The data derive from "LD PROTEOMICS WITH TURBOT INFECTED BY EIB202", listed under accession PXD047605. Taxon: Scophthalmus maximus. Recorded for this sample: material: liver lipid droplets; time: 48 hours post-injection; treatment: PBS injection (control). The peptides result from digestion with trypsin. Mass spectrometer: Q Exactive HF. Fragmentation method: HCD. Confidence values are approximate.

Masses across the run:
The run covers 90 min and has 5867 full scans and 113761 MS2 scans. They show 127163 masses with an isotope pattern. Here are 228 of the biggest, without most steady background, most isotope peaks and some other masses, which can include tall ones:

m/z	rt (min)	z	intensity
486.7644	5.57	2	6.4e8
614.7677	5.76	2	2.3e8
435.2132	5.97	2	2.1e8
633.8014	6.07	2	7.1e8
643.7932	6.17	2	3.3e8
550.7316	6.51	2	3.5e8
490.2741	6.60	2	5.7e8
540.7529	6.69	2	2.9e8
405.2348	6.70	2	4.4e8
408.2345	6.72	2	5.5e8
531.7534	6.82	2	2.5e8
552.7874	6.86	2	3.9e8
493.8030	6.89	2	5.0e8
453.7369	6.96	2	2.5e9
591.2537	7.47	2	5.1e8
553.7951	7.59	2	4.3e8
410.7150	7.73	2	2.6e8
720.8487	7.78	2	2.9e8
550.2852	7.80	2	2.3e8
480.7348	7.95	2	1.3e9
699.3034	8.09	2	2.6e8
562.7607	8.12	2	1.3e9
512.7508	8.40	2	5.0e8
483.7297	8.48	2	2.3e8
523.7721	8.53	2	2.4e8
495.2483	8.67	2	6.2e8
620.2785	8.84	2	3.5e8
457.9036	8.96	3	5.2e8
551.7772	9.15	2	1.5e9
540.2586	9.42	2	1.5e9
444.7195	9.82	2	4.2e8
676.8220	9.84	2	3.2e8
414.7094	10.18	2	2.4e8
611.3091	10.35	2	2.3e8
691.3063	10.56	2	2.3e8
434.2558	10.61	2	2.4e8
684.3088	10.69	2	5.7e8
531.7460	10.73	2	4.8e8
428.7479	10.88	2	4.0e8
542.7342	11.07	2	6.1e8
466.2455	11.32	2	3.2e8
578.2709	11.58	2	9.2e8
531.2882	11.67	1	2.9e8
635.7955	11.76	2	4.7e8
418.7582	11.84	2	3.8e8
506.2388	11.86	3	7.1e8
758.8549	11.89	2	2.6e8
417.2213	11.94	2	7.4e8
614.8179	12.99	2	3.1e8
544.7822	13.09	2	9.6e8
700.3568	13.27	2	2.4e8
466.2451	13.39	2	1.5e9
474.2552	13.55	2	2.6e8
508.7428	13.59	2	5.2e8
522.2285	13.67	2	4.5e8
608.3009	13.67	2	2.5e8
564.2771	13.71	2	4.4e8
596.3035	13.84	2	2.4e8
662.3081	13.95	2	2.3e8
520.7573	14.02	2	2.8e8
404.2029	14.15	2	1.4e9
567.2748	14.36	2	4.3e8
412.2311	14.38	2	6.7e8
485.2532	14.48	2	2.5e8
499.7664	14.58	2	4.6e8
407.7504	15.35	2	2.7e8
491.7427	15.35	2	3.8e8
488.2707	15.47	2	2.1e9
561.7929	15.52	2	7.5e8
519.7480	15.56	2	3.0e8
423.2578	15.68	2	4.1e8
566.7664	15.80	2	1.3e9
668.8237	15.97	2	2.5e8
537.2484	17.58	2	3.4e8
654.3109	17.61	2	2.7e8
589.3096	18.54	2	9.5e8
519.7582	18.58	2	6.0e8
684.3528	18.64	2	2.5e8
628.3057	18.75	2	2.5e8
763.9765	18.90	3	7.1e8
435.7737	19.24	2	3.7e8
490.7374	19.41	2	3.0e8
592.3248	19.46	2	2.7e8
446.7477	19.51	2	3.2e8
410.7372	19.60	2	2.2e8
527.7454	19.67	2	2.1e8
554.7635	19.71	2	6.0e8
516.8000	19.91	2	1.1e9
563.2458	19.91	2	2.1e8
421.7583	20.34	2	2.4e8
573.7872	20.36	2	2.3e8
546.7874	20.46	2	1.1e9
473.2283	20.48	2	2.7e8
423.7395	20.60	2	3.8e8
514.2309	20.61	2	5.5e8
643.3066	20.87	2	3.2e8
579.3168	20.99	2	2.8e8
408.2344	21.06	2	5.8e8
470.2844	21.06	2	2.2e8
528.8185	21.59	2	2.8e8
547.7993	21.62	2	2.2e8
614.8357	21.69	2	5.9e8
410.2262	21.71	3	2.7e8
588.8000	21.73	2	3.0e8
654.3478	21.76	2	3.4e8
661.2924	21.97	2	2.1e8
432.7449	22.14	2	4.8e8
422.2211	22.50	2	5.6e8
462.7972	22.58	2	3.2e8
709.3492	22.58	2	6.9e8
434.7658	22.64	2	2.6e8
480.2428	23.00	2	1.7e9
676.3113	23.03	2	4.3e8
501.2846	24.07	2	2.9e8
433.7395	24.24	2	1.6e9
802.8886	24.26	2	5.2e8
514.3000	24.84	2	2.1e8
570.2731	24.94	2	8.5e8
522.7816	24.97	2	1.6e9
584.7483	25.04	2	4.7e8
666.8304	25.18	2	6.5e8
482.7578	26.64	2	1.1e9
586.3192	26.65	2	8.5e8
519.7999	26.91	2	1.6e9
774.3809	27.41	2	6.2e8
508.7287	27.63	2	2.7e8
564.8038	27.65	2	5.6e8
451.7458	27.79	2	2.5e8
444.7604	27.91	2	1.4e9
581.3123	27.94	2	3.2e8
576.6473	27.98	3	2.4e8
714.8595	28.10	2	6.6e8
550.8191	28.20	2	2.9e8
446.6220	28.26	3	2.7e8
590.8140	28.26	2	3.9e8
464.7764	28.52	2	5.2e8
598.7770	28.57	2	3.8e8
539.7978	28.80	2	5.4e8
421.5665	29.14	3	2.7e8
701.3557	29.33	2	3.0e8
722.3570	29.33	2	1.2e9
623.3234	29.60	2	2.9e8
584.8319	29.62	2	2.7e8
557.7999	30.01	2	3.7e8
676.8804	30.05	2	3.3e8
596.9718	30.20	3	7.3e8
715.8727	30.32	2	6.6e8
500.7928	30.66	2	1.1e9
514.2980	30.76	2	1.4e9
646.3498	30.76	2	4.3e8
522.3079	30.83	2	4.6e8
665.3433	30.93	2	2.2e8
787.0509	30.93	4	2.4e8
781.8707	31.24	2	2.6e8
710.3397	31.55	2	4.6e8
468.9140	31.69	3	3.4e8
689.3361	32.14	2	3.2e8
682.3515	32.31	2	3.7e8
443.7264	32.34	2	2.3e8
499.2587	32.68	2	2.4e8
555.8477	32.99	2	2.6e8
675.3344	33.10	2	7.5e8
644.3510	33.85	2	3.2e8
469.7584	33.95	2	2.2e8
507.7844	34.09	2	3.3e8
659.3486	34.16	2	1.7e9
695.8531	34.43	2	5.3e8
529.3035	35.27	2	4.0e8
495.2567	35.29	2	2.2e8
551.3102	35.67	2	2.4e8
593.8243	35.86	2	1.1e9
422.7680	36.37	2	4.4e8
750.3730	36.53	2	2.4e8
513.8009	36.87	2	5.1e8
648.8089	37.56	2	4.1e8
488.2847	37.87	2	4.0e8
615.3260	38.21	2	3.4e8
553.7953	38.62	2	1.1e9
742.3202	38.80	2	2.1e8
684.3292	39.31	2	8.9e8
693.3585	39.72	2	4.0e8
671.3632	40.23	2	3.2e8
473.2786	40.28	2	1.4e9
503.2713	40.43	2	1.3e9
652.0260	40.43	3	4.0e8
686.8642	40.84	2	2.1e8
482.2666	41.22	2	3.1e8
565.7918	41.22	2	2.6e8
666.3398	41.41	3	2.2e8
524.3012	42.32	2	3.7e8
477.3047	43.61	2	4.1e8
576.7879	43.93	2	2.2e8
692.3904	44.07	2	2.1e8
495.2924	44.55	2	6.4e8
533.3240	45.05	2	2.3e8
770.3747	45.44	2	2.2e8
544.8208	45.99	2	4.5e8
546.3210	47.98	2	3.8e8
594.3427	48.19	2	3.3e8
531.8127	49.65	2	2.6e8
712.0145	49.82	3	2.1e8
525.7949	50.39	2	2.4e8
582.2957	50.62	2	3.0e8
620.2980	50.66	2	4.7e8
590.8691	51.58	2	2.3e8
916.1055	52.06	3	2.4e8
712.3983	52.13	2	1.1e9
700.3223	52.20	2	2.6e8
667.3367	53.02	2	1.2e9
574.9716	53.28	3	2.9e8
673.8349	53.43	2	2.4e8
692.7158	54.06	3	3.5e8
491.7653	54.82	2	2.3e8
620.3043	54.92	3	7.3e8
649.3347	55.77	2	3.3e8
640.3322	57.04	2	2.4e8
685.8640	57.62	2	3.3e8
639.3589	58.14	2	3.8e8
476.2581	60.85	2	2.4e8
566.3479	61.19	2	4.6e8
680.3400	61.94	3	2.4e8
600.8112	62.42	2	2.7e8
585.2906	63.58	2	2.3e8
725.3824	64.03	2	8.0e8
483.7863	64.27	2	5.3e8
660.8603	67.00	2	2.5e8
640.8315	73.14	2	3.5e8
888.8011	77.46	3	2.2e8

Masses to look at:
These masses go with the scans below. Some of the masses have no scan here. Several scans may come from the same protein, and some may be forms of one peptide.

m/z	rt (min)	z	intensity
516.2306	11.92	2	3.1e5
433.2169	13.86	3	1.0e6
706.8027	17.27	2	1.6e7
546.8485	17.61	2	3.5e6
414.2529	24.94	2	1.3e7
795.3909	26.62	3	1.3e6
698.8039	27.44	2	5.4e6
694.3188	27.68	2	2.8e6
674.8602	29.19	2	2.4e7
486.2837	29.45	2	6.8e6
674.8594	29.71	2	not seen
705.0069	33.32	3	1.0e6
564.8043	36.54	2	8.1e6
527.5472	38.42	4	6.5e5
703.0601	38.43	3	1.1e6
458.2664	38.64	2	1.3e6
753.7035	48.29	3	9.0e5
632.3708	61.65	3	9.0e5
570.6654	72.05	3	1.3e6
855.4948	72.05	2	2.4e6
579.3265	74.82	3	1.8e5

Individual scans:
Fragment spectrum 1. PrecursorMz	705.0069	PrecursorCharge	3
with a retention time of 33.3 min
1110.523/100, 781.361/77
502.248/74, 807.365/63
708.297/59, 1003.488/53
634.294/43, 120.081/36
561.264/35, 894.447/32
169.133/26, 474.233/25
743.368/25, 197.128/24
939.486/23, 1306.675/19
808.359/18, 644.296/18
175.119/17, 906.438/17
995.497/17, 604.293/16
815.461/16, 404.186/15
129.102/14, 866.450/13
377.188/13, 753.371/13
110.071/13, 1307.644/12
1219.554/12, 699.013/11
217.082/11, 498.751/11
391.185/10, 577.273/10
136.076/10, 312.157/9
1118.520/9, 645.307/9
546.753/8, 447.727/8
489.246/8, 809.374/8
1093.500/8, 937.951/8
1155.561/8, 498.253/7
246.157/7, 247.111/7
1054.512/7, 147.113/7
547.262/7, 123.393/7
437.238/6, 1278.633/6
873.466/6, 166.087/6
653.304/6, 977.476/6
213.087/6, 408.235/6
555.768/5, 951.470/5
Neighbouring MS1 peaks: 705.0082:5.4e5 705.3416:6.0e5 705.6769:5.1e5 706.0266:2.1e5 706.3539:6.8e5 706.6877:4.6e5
Annotation: y1 +R (175.119) | y4 +PSD (474.233) | y5 +S (561.264) | y6 +M[+15.9949] (708.297) | y7 +V (807.365) | y7^2 (404.186) | y8 +V (906.438) | y9 +P (1003.488) | y9^2 (502.248) | y10 +D (1118.520) | y11 +T (1219.554) | b4 (577.273) | b5 +G (634.294) | b6 +F (781.361) | b6^2 (391.185) | b7 +I (894.447) | b7^2 (447.727) | b8 +T (995.497) | b8^2 (498.253) | b9 +D (1110.523) | b9^2 (555.768) | b10^2 +P (604.293) | y6-64 (644.296) | y7-64 (743.368) | y9-64 (939.486) | y10-64 (1054.512) | y11-64 (1155.561) | b8-18 (977.476) | b8-18^2 (489.246) | b9-17 (1093.500) | b9-18^2 (546.753) | b11-17^2 (645.307) | a6 (753.371) | a7 (866.450) | int(PV-28) (169.133) | int(PV) (197.128) | int(DP) (213.087) | int(TD) (217.082) | int(VM[+15.9949]) (247.111) | int(DPV) (312.157) | imm(F) (120.081) | imm(Y) (136.076)
Match: RYEQGFITDPVVM[+15.9949]SPSDR - 0.99
From: Inosine-5'-monophosphate dehydrogenase (IMPDH, A0A8D3DIS6)

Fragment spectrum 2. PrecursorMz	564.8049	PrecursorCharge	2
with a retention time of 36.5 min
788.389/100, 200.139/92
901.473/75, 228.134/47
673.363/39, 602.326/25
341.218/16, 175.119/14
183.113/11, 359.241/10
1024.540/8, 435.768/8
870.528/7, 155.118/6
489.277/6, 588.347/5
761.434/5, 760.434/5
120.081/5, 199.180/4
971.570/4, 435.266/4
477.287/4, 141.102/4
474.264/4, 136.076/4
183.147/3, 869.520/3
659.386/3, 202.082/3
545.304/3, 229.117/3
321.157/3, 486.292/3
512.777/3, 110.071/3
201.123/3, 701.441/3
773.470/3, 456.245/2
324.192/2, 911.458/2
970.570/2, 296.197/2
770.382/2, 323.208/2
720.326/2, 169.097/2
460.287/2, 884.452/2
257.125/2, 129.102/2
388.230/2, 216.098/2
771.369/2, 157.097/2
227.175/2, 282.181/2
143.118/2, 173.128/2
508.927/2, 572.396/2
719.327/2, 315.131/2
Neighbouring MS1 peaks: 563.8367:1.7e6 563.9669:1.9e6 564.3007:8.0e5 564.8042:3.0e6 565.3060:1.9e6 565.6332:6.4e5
Annotation: y1 +R (175.119) | y3 +AL (359.241) | y4 +D (474.264) | y5 +A (545.304) | y6 +G (602.326) | y7 +A (673.363) | y8 +D (788.389) | y9 +I (901.473) | b2 +NL (228.134) | b3 +I (341.218) | b4 +D (456.245) | y8-17 (771.369) | y9-17 (884.452) | b3-18 (323.208) | b3-17 (324.192) | a2 (200.139) | int(LI-28) (199.180) | int(ID-28) (201.123) | int(LI) (227.175) | int(ID) (229.117) | int(DAGA) (315.131)
Match: NLIDAGADALR - 0.99
From: Inosine-5'-monophosphate dehydrogenase (IMPDH, A0A8D3DIS6)

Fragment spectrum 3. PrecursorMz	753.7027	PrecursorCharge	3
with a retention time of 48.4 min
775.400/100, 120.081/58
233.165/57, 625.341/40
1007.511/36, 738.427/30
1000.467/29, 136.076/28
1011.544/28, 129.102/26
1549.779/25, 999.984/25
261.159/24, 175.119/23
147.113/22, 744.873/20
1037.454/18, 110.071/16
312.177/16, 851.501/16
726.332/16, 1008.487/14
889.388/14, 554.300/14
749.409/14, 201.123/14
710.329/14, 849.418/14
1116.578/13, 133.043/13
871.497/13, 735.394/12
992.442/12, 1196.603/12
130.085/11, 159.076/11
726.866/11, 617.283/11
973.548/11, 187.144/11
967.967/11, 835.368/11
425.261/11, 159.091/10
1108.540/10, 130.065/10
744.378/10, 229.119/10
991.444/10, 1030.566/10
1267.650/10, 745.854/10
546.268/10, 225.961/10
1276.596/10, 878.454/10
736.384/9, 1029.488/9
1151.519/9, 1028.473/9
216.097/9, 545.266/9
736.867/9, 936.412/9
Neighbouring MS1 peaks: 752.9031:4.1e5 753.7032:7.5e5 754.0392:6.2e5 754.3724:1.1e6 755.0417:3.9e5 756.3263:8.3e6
Annotation: y1 +R (175.119) | y2 +H (312.177) | y3 +I (425.261) | y4 +E (554.300) | y5 +A (625.341) | y6 +L (738.427) | y7 +L (851.501) | y8 +C[+57.0215] (1011.544) | y10 +GQ (1196.603) | y11 +A (1267.650) | y14^2 +GGA (726.866) | y15 +P (1549.779) | y15^2 (775.400) | y20^2 (999.984) | b2 +LF (261.159) | b7 (710.329) | b11 (992.442) | b6-18 (545.266) | a2 (233.165) | int(SA) (159.076) | int(GSA) (216.097) | imm(H) (110.071) | imm(F) (120.081) | imm(C(cam)) (133.043)
Match: LFSGSAM[+15.9949]PGGAAGQC[+57.0215]LLAEIHR - 0.99
From: DUF2152 domain containing protein (SMAX5B_012749, A0A2U9C2Y3)

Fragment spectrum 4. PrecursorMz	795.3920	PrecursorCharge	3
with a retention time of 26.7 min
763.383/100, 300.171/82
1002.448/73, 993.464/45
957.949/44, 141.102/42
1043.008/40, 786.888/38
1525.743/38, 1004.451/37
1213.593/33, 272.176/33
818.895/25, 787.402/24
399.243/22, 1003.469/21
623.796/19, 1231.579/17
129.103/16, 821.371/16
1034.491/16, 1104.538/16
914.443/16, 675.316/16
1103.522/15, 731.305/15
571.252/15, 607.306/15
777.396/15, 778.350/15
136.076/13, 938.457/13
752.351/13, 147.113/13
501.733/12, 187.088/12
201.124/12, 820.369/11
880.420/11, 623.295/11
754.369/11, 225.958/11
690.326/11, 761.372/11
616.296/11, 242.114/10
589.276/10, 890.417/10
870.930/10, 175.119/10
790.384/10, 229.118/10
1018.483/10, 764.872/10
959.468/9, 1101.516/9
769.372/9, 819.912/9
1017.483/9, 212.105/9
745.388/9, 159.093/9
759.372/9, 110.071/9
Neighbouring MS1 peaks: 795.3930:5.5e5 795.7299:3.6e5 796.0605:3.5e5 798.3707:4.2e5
Annotation: y1 +R (175.119) | y2 +P (272.176) | y6 (752.351) | y7 +Q (880.420) | y8 +H (1017.483) | y10 +PV (1213.593) | y10^2 (607.306) | y14 (1525.743) | y14^2 (763.383) | y16^2 +SQ (870.930) | y17^2 +S (914.443) | y18^2 +S (957.949) | y19^2 +A (993.464) | y20^2 +V (1043.008) | b2 +LW (300.171) | b3 +V (399.243) | y14-18^2 (754.369) | y15-17^2 (818.895) | y20-17^2 (1034.491) | b9-18 (938.457) | int(PGS) (242.114) | imm(H) (110.071) | imm(Y) (136.076) | imm(W) (159.093) | y8+i (1018.483)
Match: LWVASSSQPGSAPVHQTEYSPR - 0.99
From: DUF2152 domain containing protein (SMAX5B_012749, A0A2U9C2Y3)

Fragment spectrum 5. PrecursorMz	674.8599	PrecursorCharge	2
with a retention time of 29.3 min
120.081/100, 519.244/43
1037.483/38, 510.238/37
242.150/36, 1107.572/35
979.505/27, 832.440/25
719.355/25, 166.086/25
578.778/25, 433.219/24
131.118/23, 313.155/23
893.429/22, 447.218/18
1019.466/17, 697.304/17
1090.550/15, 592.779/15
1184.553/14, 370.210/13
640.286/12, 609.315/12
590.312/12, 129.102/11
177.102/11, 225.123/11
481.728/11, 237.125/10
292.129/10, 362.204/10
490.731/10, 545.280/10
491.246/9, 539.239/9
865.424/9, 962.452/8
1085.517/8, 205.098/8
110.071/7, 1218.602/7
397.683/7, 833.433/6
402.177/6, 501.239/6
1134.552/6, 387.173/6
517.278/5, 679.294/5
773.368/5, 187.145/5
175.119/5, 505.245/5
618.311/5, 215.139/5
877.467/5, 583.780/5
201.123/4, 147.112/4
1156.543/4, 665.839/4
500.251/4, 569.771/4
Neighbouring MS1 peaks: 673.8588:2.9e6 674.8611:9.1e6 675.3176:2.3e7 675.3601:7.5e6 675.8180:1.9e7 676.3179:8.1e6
Annotation: y1 +K (147.112) | y3 +SQ (362.204) | y4 +E (491.246) | y5 +V (590.312) | y6 +E (719.355) | y7 +I (832.440) | y8 +F (979.505) | y9 +Q (1107.572) | y10^2 +Q (618.311) | b2 +LQ (242.150) | b3 +Q (370.210) | b4 +F (517.278) | y1-18 (129.102) | y9-17 (1090.550) | y9-18^2 (545.280) | y10-17 (1218.602) | y10-18^2 (609.315) | b2-17 (225.123) | b4-17 (500.251) | imm(F) (120.081)
Match: LQQFIEVESQK - 0.99
From: Mitochondrial import inner membrane translocase subunit (TIMM8A, A0A8D3C204)

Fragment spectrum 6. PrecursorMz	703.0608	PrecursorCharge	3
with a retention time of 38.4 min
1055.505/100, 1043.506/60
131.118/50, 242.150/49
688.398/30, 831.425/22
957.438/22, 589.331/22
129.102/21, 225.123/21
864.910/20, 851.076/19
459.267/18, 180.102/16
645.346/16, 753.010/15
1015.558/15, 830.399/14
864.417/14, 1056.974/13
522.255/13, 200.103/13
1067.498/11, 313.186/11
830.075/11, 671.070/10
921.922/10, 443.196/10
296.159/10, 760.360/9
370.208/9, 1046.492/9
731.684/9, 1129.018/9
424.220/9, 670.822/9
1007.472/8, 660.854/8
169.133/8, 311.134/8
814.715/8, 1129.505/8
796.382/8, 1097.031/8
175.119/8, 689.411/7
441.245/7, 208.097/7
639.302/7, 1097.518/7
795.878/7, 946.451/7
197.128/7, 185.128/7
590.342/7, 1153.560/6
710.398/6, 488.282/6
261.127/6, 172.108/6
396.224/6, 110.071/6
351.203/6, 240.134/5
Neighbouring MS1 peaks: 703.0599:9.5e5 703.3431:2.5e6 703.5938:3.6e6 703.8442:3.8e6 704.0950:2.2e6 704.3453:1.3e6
Annotation: y5 (488.282) | y6 +T (589.331) | y7 +V (688.398) | y11 (1015.558) | b12^2 (660.854) | b13^2 +V (710.398) | y1-18 (129.102) | b2-18 (240.134) | imm(H) (110.071)
Match: EKFPHLQVIGGNVVTAAQAK - 0.90
From: Inosine-5'-monophosphate dehydrogenase (IMPDH, A0A8D3DIS6)
Apparently also in the isolation window: LQQALM[+15.9949]PVADHATC[+57.0215]SKPDWWGGAVR (4+, m/z 703.34): y1 (175.119) | b2 (242.150) | b3 (370.208) | b4 (441.245) | y5 (459.267) | y6 (645.346) | y7 (831.425) | y8 (946.451) | y9 (1043.506)

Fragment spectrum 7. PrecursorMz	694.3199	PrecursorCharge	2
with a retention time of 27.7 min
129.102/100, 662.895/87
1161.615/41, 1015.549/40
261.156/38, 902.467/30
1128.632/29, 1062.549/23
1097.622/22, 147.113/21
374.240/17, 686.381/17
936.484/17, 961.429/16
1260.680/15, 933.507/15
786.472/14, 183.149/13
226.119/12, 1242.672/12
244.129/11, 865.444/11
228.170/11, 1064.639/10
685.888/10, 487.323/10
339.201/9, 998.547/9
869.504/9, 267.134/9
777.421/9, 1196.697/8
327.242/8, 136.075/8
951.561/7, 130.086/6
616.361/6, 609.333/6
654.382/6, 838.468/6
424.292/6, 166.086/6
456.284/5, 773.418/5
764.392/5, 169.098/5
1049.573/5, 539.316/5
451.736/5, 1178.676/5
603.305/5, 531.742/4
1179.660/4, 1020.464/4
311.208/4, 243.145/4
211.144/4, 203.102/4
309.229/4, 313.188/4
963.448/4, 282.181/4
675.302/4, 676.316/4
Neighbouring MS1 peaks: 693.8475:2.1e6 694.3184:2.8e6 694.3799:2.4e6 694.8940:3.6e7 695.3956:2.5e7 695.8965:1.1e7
Annotation: y1 +F (166.086) | y2 +T (267.134) | b2 +KN (243.145) | b9 (1020.464) | b2-17 (226.119) | imm(Y) (136.075)
Match: KNEVADYEATTF - 0.65
From: Translocon-associated protein subunit gamma (SMAX5B_010180, A0A2U9B5K9), if the peptide is right

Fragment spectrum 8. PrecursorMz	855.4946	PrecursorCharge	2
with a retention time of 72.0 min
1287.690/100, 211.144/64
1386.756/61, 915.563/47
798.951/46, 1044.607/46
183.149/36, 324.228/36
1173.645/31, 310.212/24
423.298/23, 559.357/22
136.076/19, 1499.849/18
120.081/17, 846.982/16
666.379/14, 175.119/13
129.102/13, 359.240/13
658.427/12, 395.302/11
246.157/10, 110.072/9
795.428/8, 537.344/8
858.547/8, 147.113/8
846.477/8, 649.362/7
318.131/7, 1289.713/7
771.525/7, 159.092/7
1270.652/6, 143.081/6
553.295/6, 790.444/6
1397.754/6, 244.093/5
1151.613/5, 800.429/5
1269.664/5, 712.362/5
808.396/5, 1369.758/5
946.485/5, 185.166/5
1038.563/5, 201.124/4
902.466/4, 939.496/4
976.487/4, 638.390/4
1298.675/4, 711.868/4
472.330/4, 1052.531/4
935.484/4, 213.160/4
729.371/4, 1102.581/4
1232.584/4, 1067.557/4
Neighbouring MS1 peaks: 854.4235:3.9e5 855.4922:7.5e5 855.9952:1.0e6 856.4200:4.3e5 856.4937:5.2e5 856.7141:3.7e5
Annotation: y1 +R (175.119) | y2 +A (246.157) | y3 +I (359.240) | y4 +I (472.330) | y5 +S (559.357) | y6 +V (658.427) | y8 +SL (858.547) | y9 +G (915.563) | y10 +E (1044.607) | y11 +E (1173.645) | y12 +N (1287.690) | y13 +V (1386.756) | y14 +I (1499.849) | y15^2 +P (798.951) | b2 +LP (211.144) | b3 +I (324.228) | b4 +V (423.298) | b5 +N (537.344) | b6 +E (666.379) | b7 +E (795.428) | y12-18 (1269.664) | y12-17 (1270.652) | y15-17^2 (790.444) | b6-17 (649.362) | a2 (183.149) | a4 (395.302) | a6 (638.390) | prec-18^2 (846.477) | prec-17^2 (846.982) | int(IV-28) (185.166) | int(SL) (201.124) | int(IV) (213.160) | int(NE) (244.093) | int(PIV) (310.212) | int(PIVNE) (553.295)
Match: LPIVNEEGSLVSIIAR - 0.99
From: Inosine-5'-monophosphate dehydrogenase (IMPDH, A0A8D3DIS6)

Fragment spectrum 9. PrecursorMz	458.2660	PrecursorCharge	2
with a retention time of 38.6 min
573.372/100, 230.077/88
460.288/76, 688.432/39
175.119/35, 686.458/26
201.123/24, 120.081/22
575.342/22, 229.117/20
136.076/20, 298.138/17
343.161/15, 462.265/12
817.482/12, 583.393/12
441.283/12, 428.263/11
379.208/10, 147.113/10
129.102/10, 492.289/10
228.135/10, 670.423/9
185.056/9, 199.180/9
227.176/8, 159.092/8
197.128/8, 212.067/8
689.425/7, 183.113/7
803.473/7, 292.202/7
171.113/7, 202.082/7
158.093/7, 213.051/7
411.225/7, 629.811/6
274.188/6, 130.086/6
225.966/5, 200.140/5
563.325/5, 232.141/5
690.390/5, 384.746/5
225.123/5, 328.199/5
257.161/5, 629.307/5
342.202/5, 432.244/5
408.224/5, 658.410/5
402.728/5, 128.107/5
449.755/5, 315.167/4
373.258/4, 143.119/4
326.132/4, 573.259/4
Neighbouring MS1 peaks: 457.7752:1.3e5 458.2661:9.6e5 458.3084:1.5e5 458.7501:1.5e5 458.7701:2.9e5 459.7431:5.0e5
Annotation: y1 +R (175.119) | y2 +V (274.188) | y3 +V (373.258) | y4 +S (460.288) | y5 +L (573.372) | y6 +I (686.458) | b2 +DN (230.077) | b3 +I (343.161) | y1-17 (158.093) | y2-17 (257.161) | b2-18 (212.067) | b2-17 (213.051) | b3-17 (326.132) | a2 (202.082) | a3 (315.167) | prec-17^2 (449.755) | int(LS-18) (183.113) | int(IL-28) (199.180) | int(NI-28) (200.140) | int(LS) (201.123) | int(IL) (227.176) | int(NI) (228.135)
Match: DNILSVVR - 0.98
From: DUF2152 domain containing protein (SMAX5B_012749, A0A2U9C2Y3)

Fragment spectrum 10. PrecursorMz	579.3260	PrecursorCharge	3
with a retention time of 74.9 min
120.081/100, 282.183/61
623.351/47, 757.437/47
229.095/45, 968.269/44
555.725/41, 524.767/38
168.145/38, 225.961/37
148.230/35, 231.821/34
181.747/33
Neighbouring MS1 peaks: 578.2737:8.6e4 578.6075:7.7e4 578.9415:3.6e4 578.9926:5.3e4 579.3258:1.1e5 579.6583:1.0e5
Annotation: y7 (757.437) | b2 +NN (229.095) | b6 (623.351) | int(LPA) (282.183)
Match: NNLPALLQDPTALLDK - 0.60
From: Flavin-containing monooxygenase (LOC118318507, A0A8D3B4T5), if the peptide is right

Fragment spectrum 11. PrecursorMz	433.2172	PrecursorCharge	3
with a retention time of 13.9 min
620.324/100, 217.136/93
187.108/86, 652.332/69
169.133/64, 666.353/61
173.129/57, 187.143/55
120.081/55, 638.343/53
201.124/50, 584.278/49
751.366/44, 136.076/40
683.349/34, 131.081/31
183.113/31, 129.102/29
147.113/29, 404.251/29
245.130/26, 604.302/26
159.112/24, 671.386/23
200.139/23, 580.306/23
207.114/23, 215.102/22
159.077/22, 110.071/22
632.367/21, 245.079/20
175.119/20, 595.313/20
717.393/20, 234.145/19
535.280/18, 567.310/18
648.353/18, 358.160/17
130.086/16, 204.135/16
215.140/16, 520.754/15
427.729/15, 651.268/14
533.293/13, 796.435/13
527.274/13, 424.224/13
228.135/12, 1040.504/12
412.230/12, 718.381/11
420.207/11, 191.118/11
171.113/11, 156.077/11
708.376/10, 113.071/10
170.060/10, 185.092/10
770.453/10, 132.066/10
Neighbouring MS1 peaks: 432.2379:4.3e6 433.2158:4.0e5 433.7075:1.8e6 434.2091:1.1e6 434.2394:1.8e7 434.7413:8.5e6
Annotation: y1 +K (147.113) | y3 +HQ (412.230) | y5 +GD (584.278) | y6 +V (683.349) | y7 +L (796.435) | y9 +DE (1040.504) | y9^2 (520.754) | b2 +AS (159.077) | y1-18 (129.102) | y1-17 (130.086) | a2 (131.081) | imm(H) (110.071)
Match: ASVDELVGDHQK - 0.90
From: DUF2152 domain containing protein (SMAX5B_012749, A0A2U9C2Y3)

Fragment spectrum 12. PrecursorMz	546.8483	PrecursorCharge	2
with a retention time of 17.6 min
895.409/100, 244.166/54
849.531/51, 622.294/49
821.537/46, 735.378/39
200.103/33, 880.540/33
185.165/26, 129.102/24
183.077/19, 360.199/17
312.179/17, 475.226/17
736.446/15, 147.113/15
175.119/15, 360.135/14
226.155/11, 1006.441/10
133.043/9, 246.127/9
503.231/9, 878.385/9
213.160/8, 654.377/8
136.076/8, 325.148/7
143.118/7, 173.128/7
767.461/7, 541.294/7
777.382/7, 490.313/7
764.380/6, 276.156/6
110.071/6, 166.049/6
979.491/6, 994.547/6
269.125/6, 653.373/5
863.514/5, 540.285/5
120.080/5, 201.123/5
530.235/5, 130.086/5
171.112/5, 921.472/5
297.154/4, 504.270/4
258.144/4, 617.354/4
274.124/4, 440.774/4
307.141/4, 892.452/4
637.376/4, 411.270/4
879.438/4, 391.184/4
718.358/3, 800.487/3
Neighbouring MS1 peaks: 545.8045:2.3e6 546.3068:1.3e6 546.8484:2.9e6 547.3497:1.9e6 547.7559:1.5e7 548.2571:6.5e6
Annotation: y1 +K (147.113) | y2 +P (244.166) | y8 (880.540) | y8^2 (440.774) | y9^2 +V (490.313) | b2 +LV (213.160) | b7 (736.446) | b8 +I (849.531) | y1-18 (129.102) | y1-17 (130.086) | y2-18 (226.155) | y8-17 (863.514) | a2 (185.165) | a8 (821.537)
Match: LVGVRPNIPK - 0.99
From: Flavin-containing monooxygenase (LOC118318507, A0A8D3B4T5)
Apparently also in the isolation window: AQC[+57.0215]LFDANR (2+, m/z 547.76): y1 (175.119) | b2 (200.103) | b3 (360.135) | y3 (360.199) | y4 (475.226) | y5 (622.294) | y6 (735.378) | y7 (895.409)

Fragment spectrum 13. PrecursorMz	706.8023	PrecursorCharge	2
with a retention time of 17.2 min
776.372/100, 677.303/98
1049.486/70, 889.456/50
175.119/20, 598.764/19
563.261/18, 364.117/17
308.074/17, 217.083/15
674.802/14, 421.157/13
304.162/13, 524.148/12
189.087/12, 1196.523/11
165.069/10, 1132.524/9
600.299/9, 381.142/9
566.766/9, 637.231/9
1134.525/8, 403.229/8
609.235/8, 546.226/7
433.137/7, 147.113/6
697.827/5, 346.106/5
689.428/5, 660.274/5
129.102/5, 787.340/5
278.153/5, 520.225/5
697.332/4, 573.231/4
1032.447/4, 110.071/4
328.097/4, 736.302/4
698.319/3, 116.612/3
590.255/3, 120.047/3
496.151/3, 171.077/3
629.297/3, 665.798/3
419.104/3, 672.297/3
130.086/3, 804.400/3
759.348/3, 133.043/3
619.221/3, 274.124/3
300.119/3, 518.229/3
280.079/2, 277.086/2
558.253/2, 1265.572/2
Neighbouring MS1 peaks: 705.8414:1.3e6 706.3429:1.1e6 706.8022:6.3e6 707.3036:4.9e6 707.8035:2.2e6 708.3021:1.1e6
Annotation: y1 +R (175.119) | y2 +E (304.162) | y3 +V (403.229) | y4 +C[+57.0215] (563.261) | y5 +N (677.303) | y6 +V (776.372) | y7 +L (889.456) | y8 +C[+57.0215] (1049.486) | y9 +M[+15.9949] (1196.523) | y9^2 (598.764) | b2 +SE (217.083) | b3 +M[+15.9949] (364.117) | b4 +C[+57.0215] (524.148) | b5 +L (637.231) | b6 +V (736.302) | y5-17 (660.274) | y6-17 (759.348) | y9-64 (1132.524) | y9-64^2 (566.766) | y9-17^2 (590.255) | b3-64 (300.119) | b3-18 (346.106) | b5-64 (573.231) | b5-18 (619.221) | a2 (189.087) | a4 (496.151) | a5 (609.235) | prec-64^2 (674.802) | int(C[+57.0215]L) (274.124) | int(EM[+15.9949]) (277.086) | int(M[+15.9949]C[+57.0215]-28) (280.079) | int(M[+15.9949]C[+57.0215]) (308.074) | int(M[+15.9949]C[+57.0215]L) (421.157) | int(M[+15.9949]C[+57.0215]LV) (520.225) | imm(C(cam)) (133.043)
Match: SEM[+15.9949]C[+57.0215]LVNC[+57.0215]VER - 0.99
From: Mitochondrial import inner membrane translocase subunit (TIMM8A, A0A8D3C204)

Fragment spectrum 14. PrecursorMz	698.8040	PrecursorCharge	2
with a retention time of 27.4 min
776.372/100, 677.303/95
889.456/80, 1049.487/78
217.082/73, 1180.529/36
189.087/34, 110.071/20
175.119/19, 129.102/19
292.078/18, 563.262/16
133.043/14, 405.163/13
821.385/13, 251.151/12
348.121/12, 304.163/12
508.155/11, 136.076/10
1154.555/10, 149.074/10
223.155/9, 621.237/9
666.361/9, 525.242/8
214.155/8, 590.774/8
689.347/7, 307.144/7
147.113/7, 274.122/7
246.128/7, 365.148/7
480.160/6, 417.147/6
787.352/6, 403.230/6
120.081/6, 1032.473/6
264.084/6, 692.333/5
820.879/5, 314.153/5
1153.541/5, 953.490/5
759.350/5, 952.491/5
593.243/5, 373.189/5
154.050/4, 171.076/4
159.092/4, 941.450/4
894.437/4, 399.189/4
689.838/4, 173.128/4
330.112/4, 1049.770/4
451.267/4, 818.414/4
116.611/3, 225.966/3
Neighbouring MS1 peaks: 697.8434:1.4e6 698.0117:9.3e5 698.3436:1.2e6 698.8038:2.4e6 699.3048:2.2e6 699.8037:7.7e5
Relative to scan 13, the neutral mass is about 16.00 Da lighter. Shared peaks include scan 13's y1, y2, y3, y4, y5, y6, y7 and y8. Moved by the same mass: that scan's b3 to 348.121, b4 to 508.155, b5 to 621.237, y9 to 1180.529.
Annotation: y1 +R (175.119) | y2 +E (304.163) | y3 +V (403.230) | y4 +C[+57.0215] (563.262) | y5 +N (677.303) | y6 +V (776.372) | y7 +L (889.456) | y8 +C[+57.0215] (1049.487) | y9 +M (1180.529) | b2 +SE (217.082) | b3 +M (348.121) | b4 +C[+57.0215] (508.155) | b5 +L (621.237) | y6-17 (759.350) | b3-18 (330.112) | a2 (189.087) | a4 (480.160) | a5 (593.243) | int(C[+57.0215]L-28) (246.128) | int(MC[+57.0215]-28) (264.084) | int(C[+57.0215]L) (274.122) | int(MC[+57.0215]) (292.078) | int(C[+57.0215]LV) (373.189) | int(MC[+57.0215]L) (405.163) | imm(C(cam)) (133.043)
Match: SEMC[+57.0215]LVNC[+57.0215]VER - 0.99
From: Mitochondrial import inner membrane translocase subunit (TIMM8A, A0A8D3C204)

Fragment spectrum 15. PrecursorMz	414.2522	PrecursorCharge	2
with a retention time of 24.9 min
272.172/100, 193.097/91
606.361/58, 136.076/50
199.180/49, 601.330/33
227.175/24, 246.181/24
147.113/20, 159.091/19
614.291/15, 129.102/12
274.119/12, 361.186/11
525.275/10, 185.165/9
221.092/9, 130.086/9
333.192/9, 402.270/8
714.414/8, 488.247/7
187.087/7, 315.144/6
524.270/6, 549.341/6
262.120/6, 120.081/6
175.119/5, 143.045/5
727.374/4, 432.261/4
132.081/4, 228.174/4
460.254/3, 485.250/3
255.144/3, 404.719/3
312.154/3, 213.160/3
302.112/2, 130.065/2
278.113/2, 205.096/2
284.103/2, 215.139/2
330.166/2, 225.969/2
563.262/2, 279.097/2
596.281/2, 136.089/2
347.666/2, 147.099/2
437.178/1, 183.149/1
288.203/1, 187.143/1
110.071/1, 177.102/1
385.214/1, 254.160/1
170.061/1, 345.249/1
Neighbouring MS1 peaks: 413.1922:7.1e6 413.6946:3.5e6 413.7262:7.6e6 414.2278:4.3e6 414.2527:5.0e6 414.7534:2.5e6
Annotation: y1 +R (175.119) | y2 +P (272.172) | y4 +TD (488.247) | y5 +L (601.330) | y6 +L (714.414) | b2 +LL (227.175) | y2-18 (254.160) | y2-17 (255.144) | a2 (199.180) | int(LTD-18) (312.154) | int(LTD) (330.166)
Match: LLLTDPR - 0.65 / IILTDPR - 0.30
These differ only by I and L, which have the same mass.
From: Flavin-containing monooxygenase (LOC118318507, A0A8D3B4T5)
Apparently also in the isolation window: GYGFGVVK (2+, m/z 413.73): y1 (147.113) | b2 (221.092) | y2 (246.181) | b3 (278.113) | y3 (345.249) | y4 (402.270) | y5 (549.341) | y6 (606.361)

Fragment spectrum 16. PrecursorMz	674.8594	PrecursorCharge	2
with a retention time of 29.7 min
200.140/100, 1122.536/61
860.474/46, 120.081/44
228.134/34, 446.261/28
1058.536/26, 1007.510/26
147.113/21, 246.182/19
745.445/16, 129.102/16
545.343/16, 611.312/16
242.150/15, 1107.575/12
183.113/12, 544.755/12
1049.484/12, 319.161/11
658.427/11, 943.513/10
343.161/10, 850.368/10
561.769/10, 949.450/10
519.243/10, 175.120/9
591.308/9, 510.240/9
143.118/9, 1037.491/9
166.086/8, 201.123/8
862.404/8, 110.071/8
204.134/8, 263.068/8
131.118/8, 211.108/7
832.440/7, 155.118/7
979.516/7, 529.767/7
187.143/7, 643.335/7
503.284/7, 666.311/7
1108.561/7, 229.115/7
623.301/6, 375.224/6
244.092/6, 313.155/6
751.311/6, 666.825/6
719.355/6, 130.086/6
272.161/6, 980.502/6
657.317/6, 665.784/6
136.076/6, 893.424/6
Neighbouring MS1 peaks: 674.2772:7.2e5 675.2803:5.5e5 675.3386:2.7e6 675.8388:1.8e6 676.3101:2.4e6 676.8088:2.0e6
The same precursor as scan 5 and at about the same time. Shared peaks include that scan's b2, y1, y6, y7, y8 and y9.
Annotation: y1 +K (147.113) | y6 (719.355) | y7 +I (832.440) | y8 +F (979.516) | y9 +Q (1107.575) | b2 +LQ (242.150) | y1-18 (129.102) | y1-17 (130.086) | imm(F) (120.081)
Match: LQQFIEVESQK - 0.90
From: Mitochondrial import inner membrane translocase subunit (TIMM8A, A0A8D3C204)
Apparently also in the isolation window: NLDM[+15.9949]DSIVAEVK (2+, m/z 675.33): b2 (228.134) | y2 (246.182) | b3 (343.161) | y3 (375.224) | y4 (446.261) | y7 (745.445) | y8 (860.474) | y9 (1007.510) | y10 (1122.536)

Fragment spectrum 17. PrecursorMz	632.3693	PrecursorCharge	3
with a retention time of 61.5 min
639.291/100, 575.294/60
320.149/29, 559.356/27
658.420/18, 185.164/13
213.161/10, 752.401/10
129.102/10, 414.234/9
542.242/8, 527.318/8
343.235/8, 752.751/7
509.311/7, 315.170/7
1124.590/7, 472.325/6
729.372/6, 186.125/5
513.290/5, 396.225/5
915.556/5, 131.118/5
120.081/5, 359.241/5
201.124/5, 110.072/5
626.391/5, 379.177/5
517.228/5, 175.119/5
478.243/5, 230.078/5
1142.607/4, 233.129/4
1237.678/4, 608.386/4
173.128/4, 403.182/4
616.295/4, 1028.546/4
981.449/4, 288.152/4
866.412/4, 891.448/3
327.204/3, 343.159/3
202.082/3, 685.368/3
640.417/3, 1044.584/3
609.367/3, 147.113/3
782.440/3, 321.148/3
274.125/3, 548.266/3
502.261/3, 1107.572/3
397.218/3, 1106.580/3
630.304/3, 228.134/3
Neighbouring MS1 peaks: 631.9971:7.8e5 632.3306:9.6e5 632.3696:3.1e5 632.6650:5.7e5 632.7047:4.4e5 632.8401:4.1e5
Against scan 8, the neutral mass is about 185.11 Da heavier. The peaks in common include scan 8's y1, y3, y4, y5, y6 and y9.
Annotation: y1 +R (175.119) | y3 +IA (359.241) | y4 +I (472.325) | y5 +S (559.356) | y6 +V (658.420) | y9 +GSL (915.556) | b2 +GK (186.125) | b11 (1124.590) | b12 +L (1237.678) | y6-18 (640.417) | y13-17^2 (685.368) | b11-18 (1106.580) | b11-17 (1107.572)
Match: GKLPIVNEEGSLVSIIAR - 0.99
From: Inosine-5'-monophosphate dehydrogenase (IMPDH, A0A8D3DIS6)

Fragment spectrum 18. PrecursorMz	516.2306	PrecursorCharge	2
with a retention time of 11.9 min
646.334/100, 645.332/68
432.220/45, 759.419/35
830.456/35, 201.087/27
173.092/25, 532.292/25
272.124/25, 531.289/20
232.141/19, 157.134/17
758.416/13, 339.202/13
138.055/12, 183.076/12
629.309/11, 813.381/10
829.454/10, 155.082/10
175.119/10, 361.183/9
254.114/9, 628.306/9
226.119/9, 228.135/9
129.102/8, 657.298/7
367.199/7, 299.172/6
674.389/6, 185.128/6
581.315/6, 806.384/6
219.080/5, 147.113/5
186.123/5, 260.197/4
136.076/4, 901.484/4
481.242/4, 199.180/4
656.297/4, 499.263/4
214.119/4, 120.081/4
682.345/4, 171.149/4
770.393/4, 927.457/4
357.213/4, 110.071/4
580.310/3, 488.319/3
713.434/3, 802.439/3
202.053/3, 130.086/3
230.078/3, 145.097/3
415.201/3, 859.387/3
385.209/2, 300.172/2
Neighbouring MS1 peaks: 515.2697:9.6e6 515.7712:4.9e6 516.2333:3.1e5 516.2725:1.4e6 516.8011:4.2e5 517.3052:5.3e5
Annotation: y1 +K (147.113) | y2 +L (260.197) | y6 (682.345) | y7 +M (813.381) | b2 +AM[+15.9949] (219.080) | y1-18 (129.102) | y1-17 (130.086) | y3-18 (357.213) | b2-64 (155.082) | imm(Y) (136.076)
Match: AM[+15.9949]MYSGDLK - 0.90
From: Inosine-5'-monophosphate dehydrogenase (IMPDH, A0A8D3DIS6)
Apparently also in the isolation window: EAAINVAEGR (2+, m/z 515.27): y1 (175.119) | b2 (201.087) | y2 (232.141) | b3 (272.124) | y3 (361.183) | b4 (385.209) | y4 (432.220) | y5 (531.289) | y6 (645.332) | y7 (758.416) | y8 (829.454)

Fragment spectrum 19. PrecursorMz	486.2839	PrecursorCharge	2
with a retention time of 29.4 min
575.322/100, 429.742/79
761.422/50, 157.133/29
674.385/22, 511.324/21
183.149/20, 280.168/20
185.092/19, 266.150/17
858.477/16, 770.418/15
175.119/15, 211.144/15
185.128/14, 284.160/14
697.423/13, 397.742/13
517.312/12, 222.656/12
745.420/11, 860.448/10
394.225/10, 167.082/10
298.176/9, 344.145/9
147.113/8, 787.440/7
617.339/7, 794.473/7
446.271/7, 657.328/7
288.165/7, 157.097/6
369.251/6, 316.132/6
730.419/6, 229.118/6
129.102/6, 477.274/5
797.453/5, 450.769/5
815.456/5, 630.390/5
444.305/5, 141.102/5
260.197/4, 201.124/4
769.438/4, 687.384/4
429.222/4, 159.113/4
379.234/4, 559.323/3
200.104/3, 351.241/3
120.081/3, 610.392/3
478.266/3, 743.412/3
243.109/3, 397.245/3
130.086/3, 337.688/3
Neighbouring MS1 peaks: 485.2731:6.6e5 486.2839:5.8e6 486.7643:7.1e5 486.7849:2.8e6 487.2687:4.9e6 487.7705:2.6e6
Annotation: y1 +K (147.113) | y2 +L (260.197) | y4 +AM[+15.9949] (478.266) | y5 +P (575.322) | y5^2 (288.165) | y6 +V (674.385) | y7 +S (761.422) | y8 +P (858.477) | y8^2 (429.742) | b2 +LP (211.144) | b3 +S (298.176) | b4 +V (397.245) | y1-18 (129.102) | y1-17 (130.086) | y5-64 (511.324) | y6-64 (610.392) | y7-64 (697.423) | y7-18 (743.412) | y8-64 (794.473) | y8-64^2 (397.742) | b3-18 (280.168) | b4-18 (379.234) | a2 (183.149) | a4 (369.251) | prec-18^2 (477.274) | int(PS-28) (157.097) | int(PS-18) (167.082) | int(PS) (185.092) | int(PSV-18) (266.150) | int(PSV) (284.160) | int(PAM[+15.9949]) (316.132)
Match: LPSVPAM[+15.9949]LK - 0.99
From: Flavin-containing monooxygenase (LOC118318507, A0A8D3B4T5)
Apparently also in the isolation window: LDDLASAIR (2+, m/z 487.27): y1 (175.119) | b2 (229.118) | b3 (344.145) | y4 (446.271) | y5 (517.312) | y6 (630.390) | y7 (745.420) | y8 (860.448)

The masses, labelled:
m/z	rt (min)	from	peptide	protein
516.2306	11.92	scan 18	AM[+15.9949]MYSGDLK	IMPDH
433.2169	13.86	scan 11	ASVDELVGDHQK	DUF2152 domain containing protein (A0A2U9C2Y3)
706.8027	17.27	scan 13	SEM[+15.9949]C[+57.0215]LVNC[+57.0215]VER	TIMM8A
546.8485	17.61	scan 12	LVGVRPNIPK	Flavin-containing monooxygenase (A0A8D3B4T5)
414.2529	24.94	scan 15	LLLTDPR (I or L uncertain)	Flavin-containing monooxygenase (A0A8D3B4T5)
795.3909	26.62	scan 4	LWVASSSQPGSAPVHQTEYSPR	DUF2152 domain containing protein (A0A2U9C2Y3)
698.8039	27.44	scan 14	SEMC[+57.0215]LVNC[+57.0215]VER	TIMM8A
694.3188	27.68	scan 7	KNEVADYEATTF (uncertain)	Translocon-associated protein subunit gamma (A0A2U9B5K9), if the peptide is right
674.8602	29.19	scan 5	LQQFIEVESQK	TIMM8A
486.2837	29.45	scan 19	LPSVPAM[+15.9949]LK	Flavin-containing monooxygenase (A0A8D3B4T5)
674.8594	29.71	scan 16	LQQFIEVESQK	TIMM8A
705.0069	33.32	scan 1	RYEQGFITDPVVM[+15.9949]SPSDR	IMPDH
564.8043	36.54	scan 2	NLIDAGADALR	IMPDH
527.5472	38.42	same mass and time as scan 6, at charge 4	EKFPHLQVIGGNVVTAAQAK	IMPDH
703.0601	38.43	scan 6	EKFPHLQVIGGNVVTAAQAK	IMPDH
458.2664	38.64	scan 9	DNILSVVR	DUF2152 domain containing protein (A0A2U9C2Y3)
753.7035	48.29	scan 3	LFSGSAM[+15.9949]PGGAAGQC[+57.0215]LLAEIHR	DUF2152 domain containing protein (A0A2U9C2Y3)
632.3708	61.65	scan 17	GKLPIVNEEGSLVSIIAR	IMPDH
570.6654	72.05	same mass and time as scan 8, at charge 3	LPIVNEEGSLVSIIAR	IMPDH
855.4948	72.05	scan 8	LPIVNEEGSLVSIIAR	IMPDH
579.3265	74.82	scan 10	NNLPALLQDPTALLDK (uncertain)	Flavin-containing monooxygenase (A0A8D3B4T5), if the peptide is right

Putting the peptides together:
- Scans 1, 2, 6, 8, 17 and 18: 6 peptides of Inosine-5'-monophosphate dehydrogenase (IMPDH, A0A8D3DIS6). These scans cover residues 162-179, 256-273, 341-371 and 530-538 of its 563 residues.
- Scans 3, 4, 9 and 11: 4 peptides of DUF2152 domain containing protein (SMAX5B_012749, A0A2U9C2Y3). These scans cover residues 44-65, 104-125, 262-269 and 300-311 of its 640 residues.
- Scans 5, 13, 14 and 16: 2 peptides of Mitochondrial import inner membrane translocase subunit (TIMM8A, A0A8D3C204). These scans cover residues 17-27 and 57-67 of its 95 residues.
- Scans 12, 15 and 19: 3 peptides of Flavin-containing monooxygenase (LOC118318507, A0A8D3B4T5). These scans cover residues 399-407 and 442-458 of its 556 residues. Scan 10 may belong here too.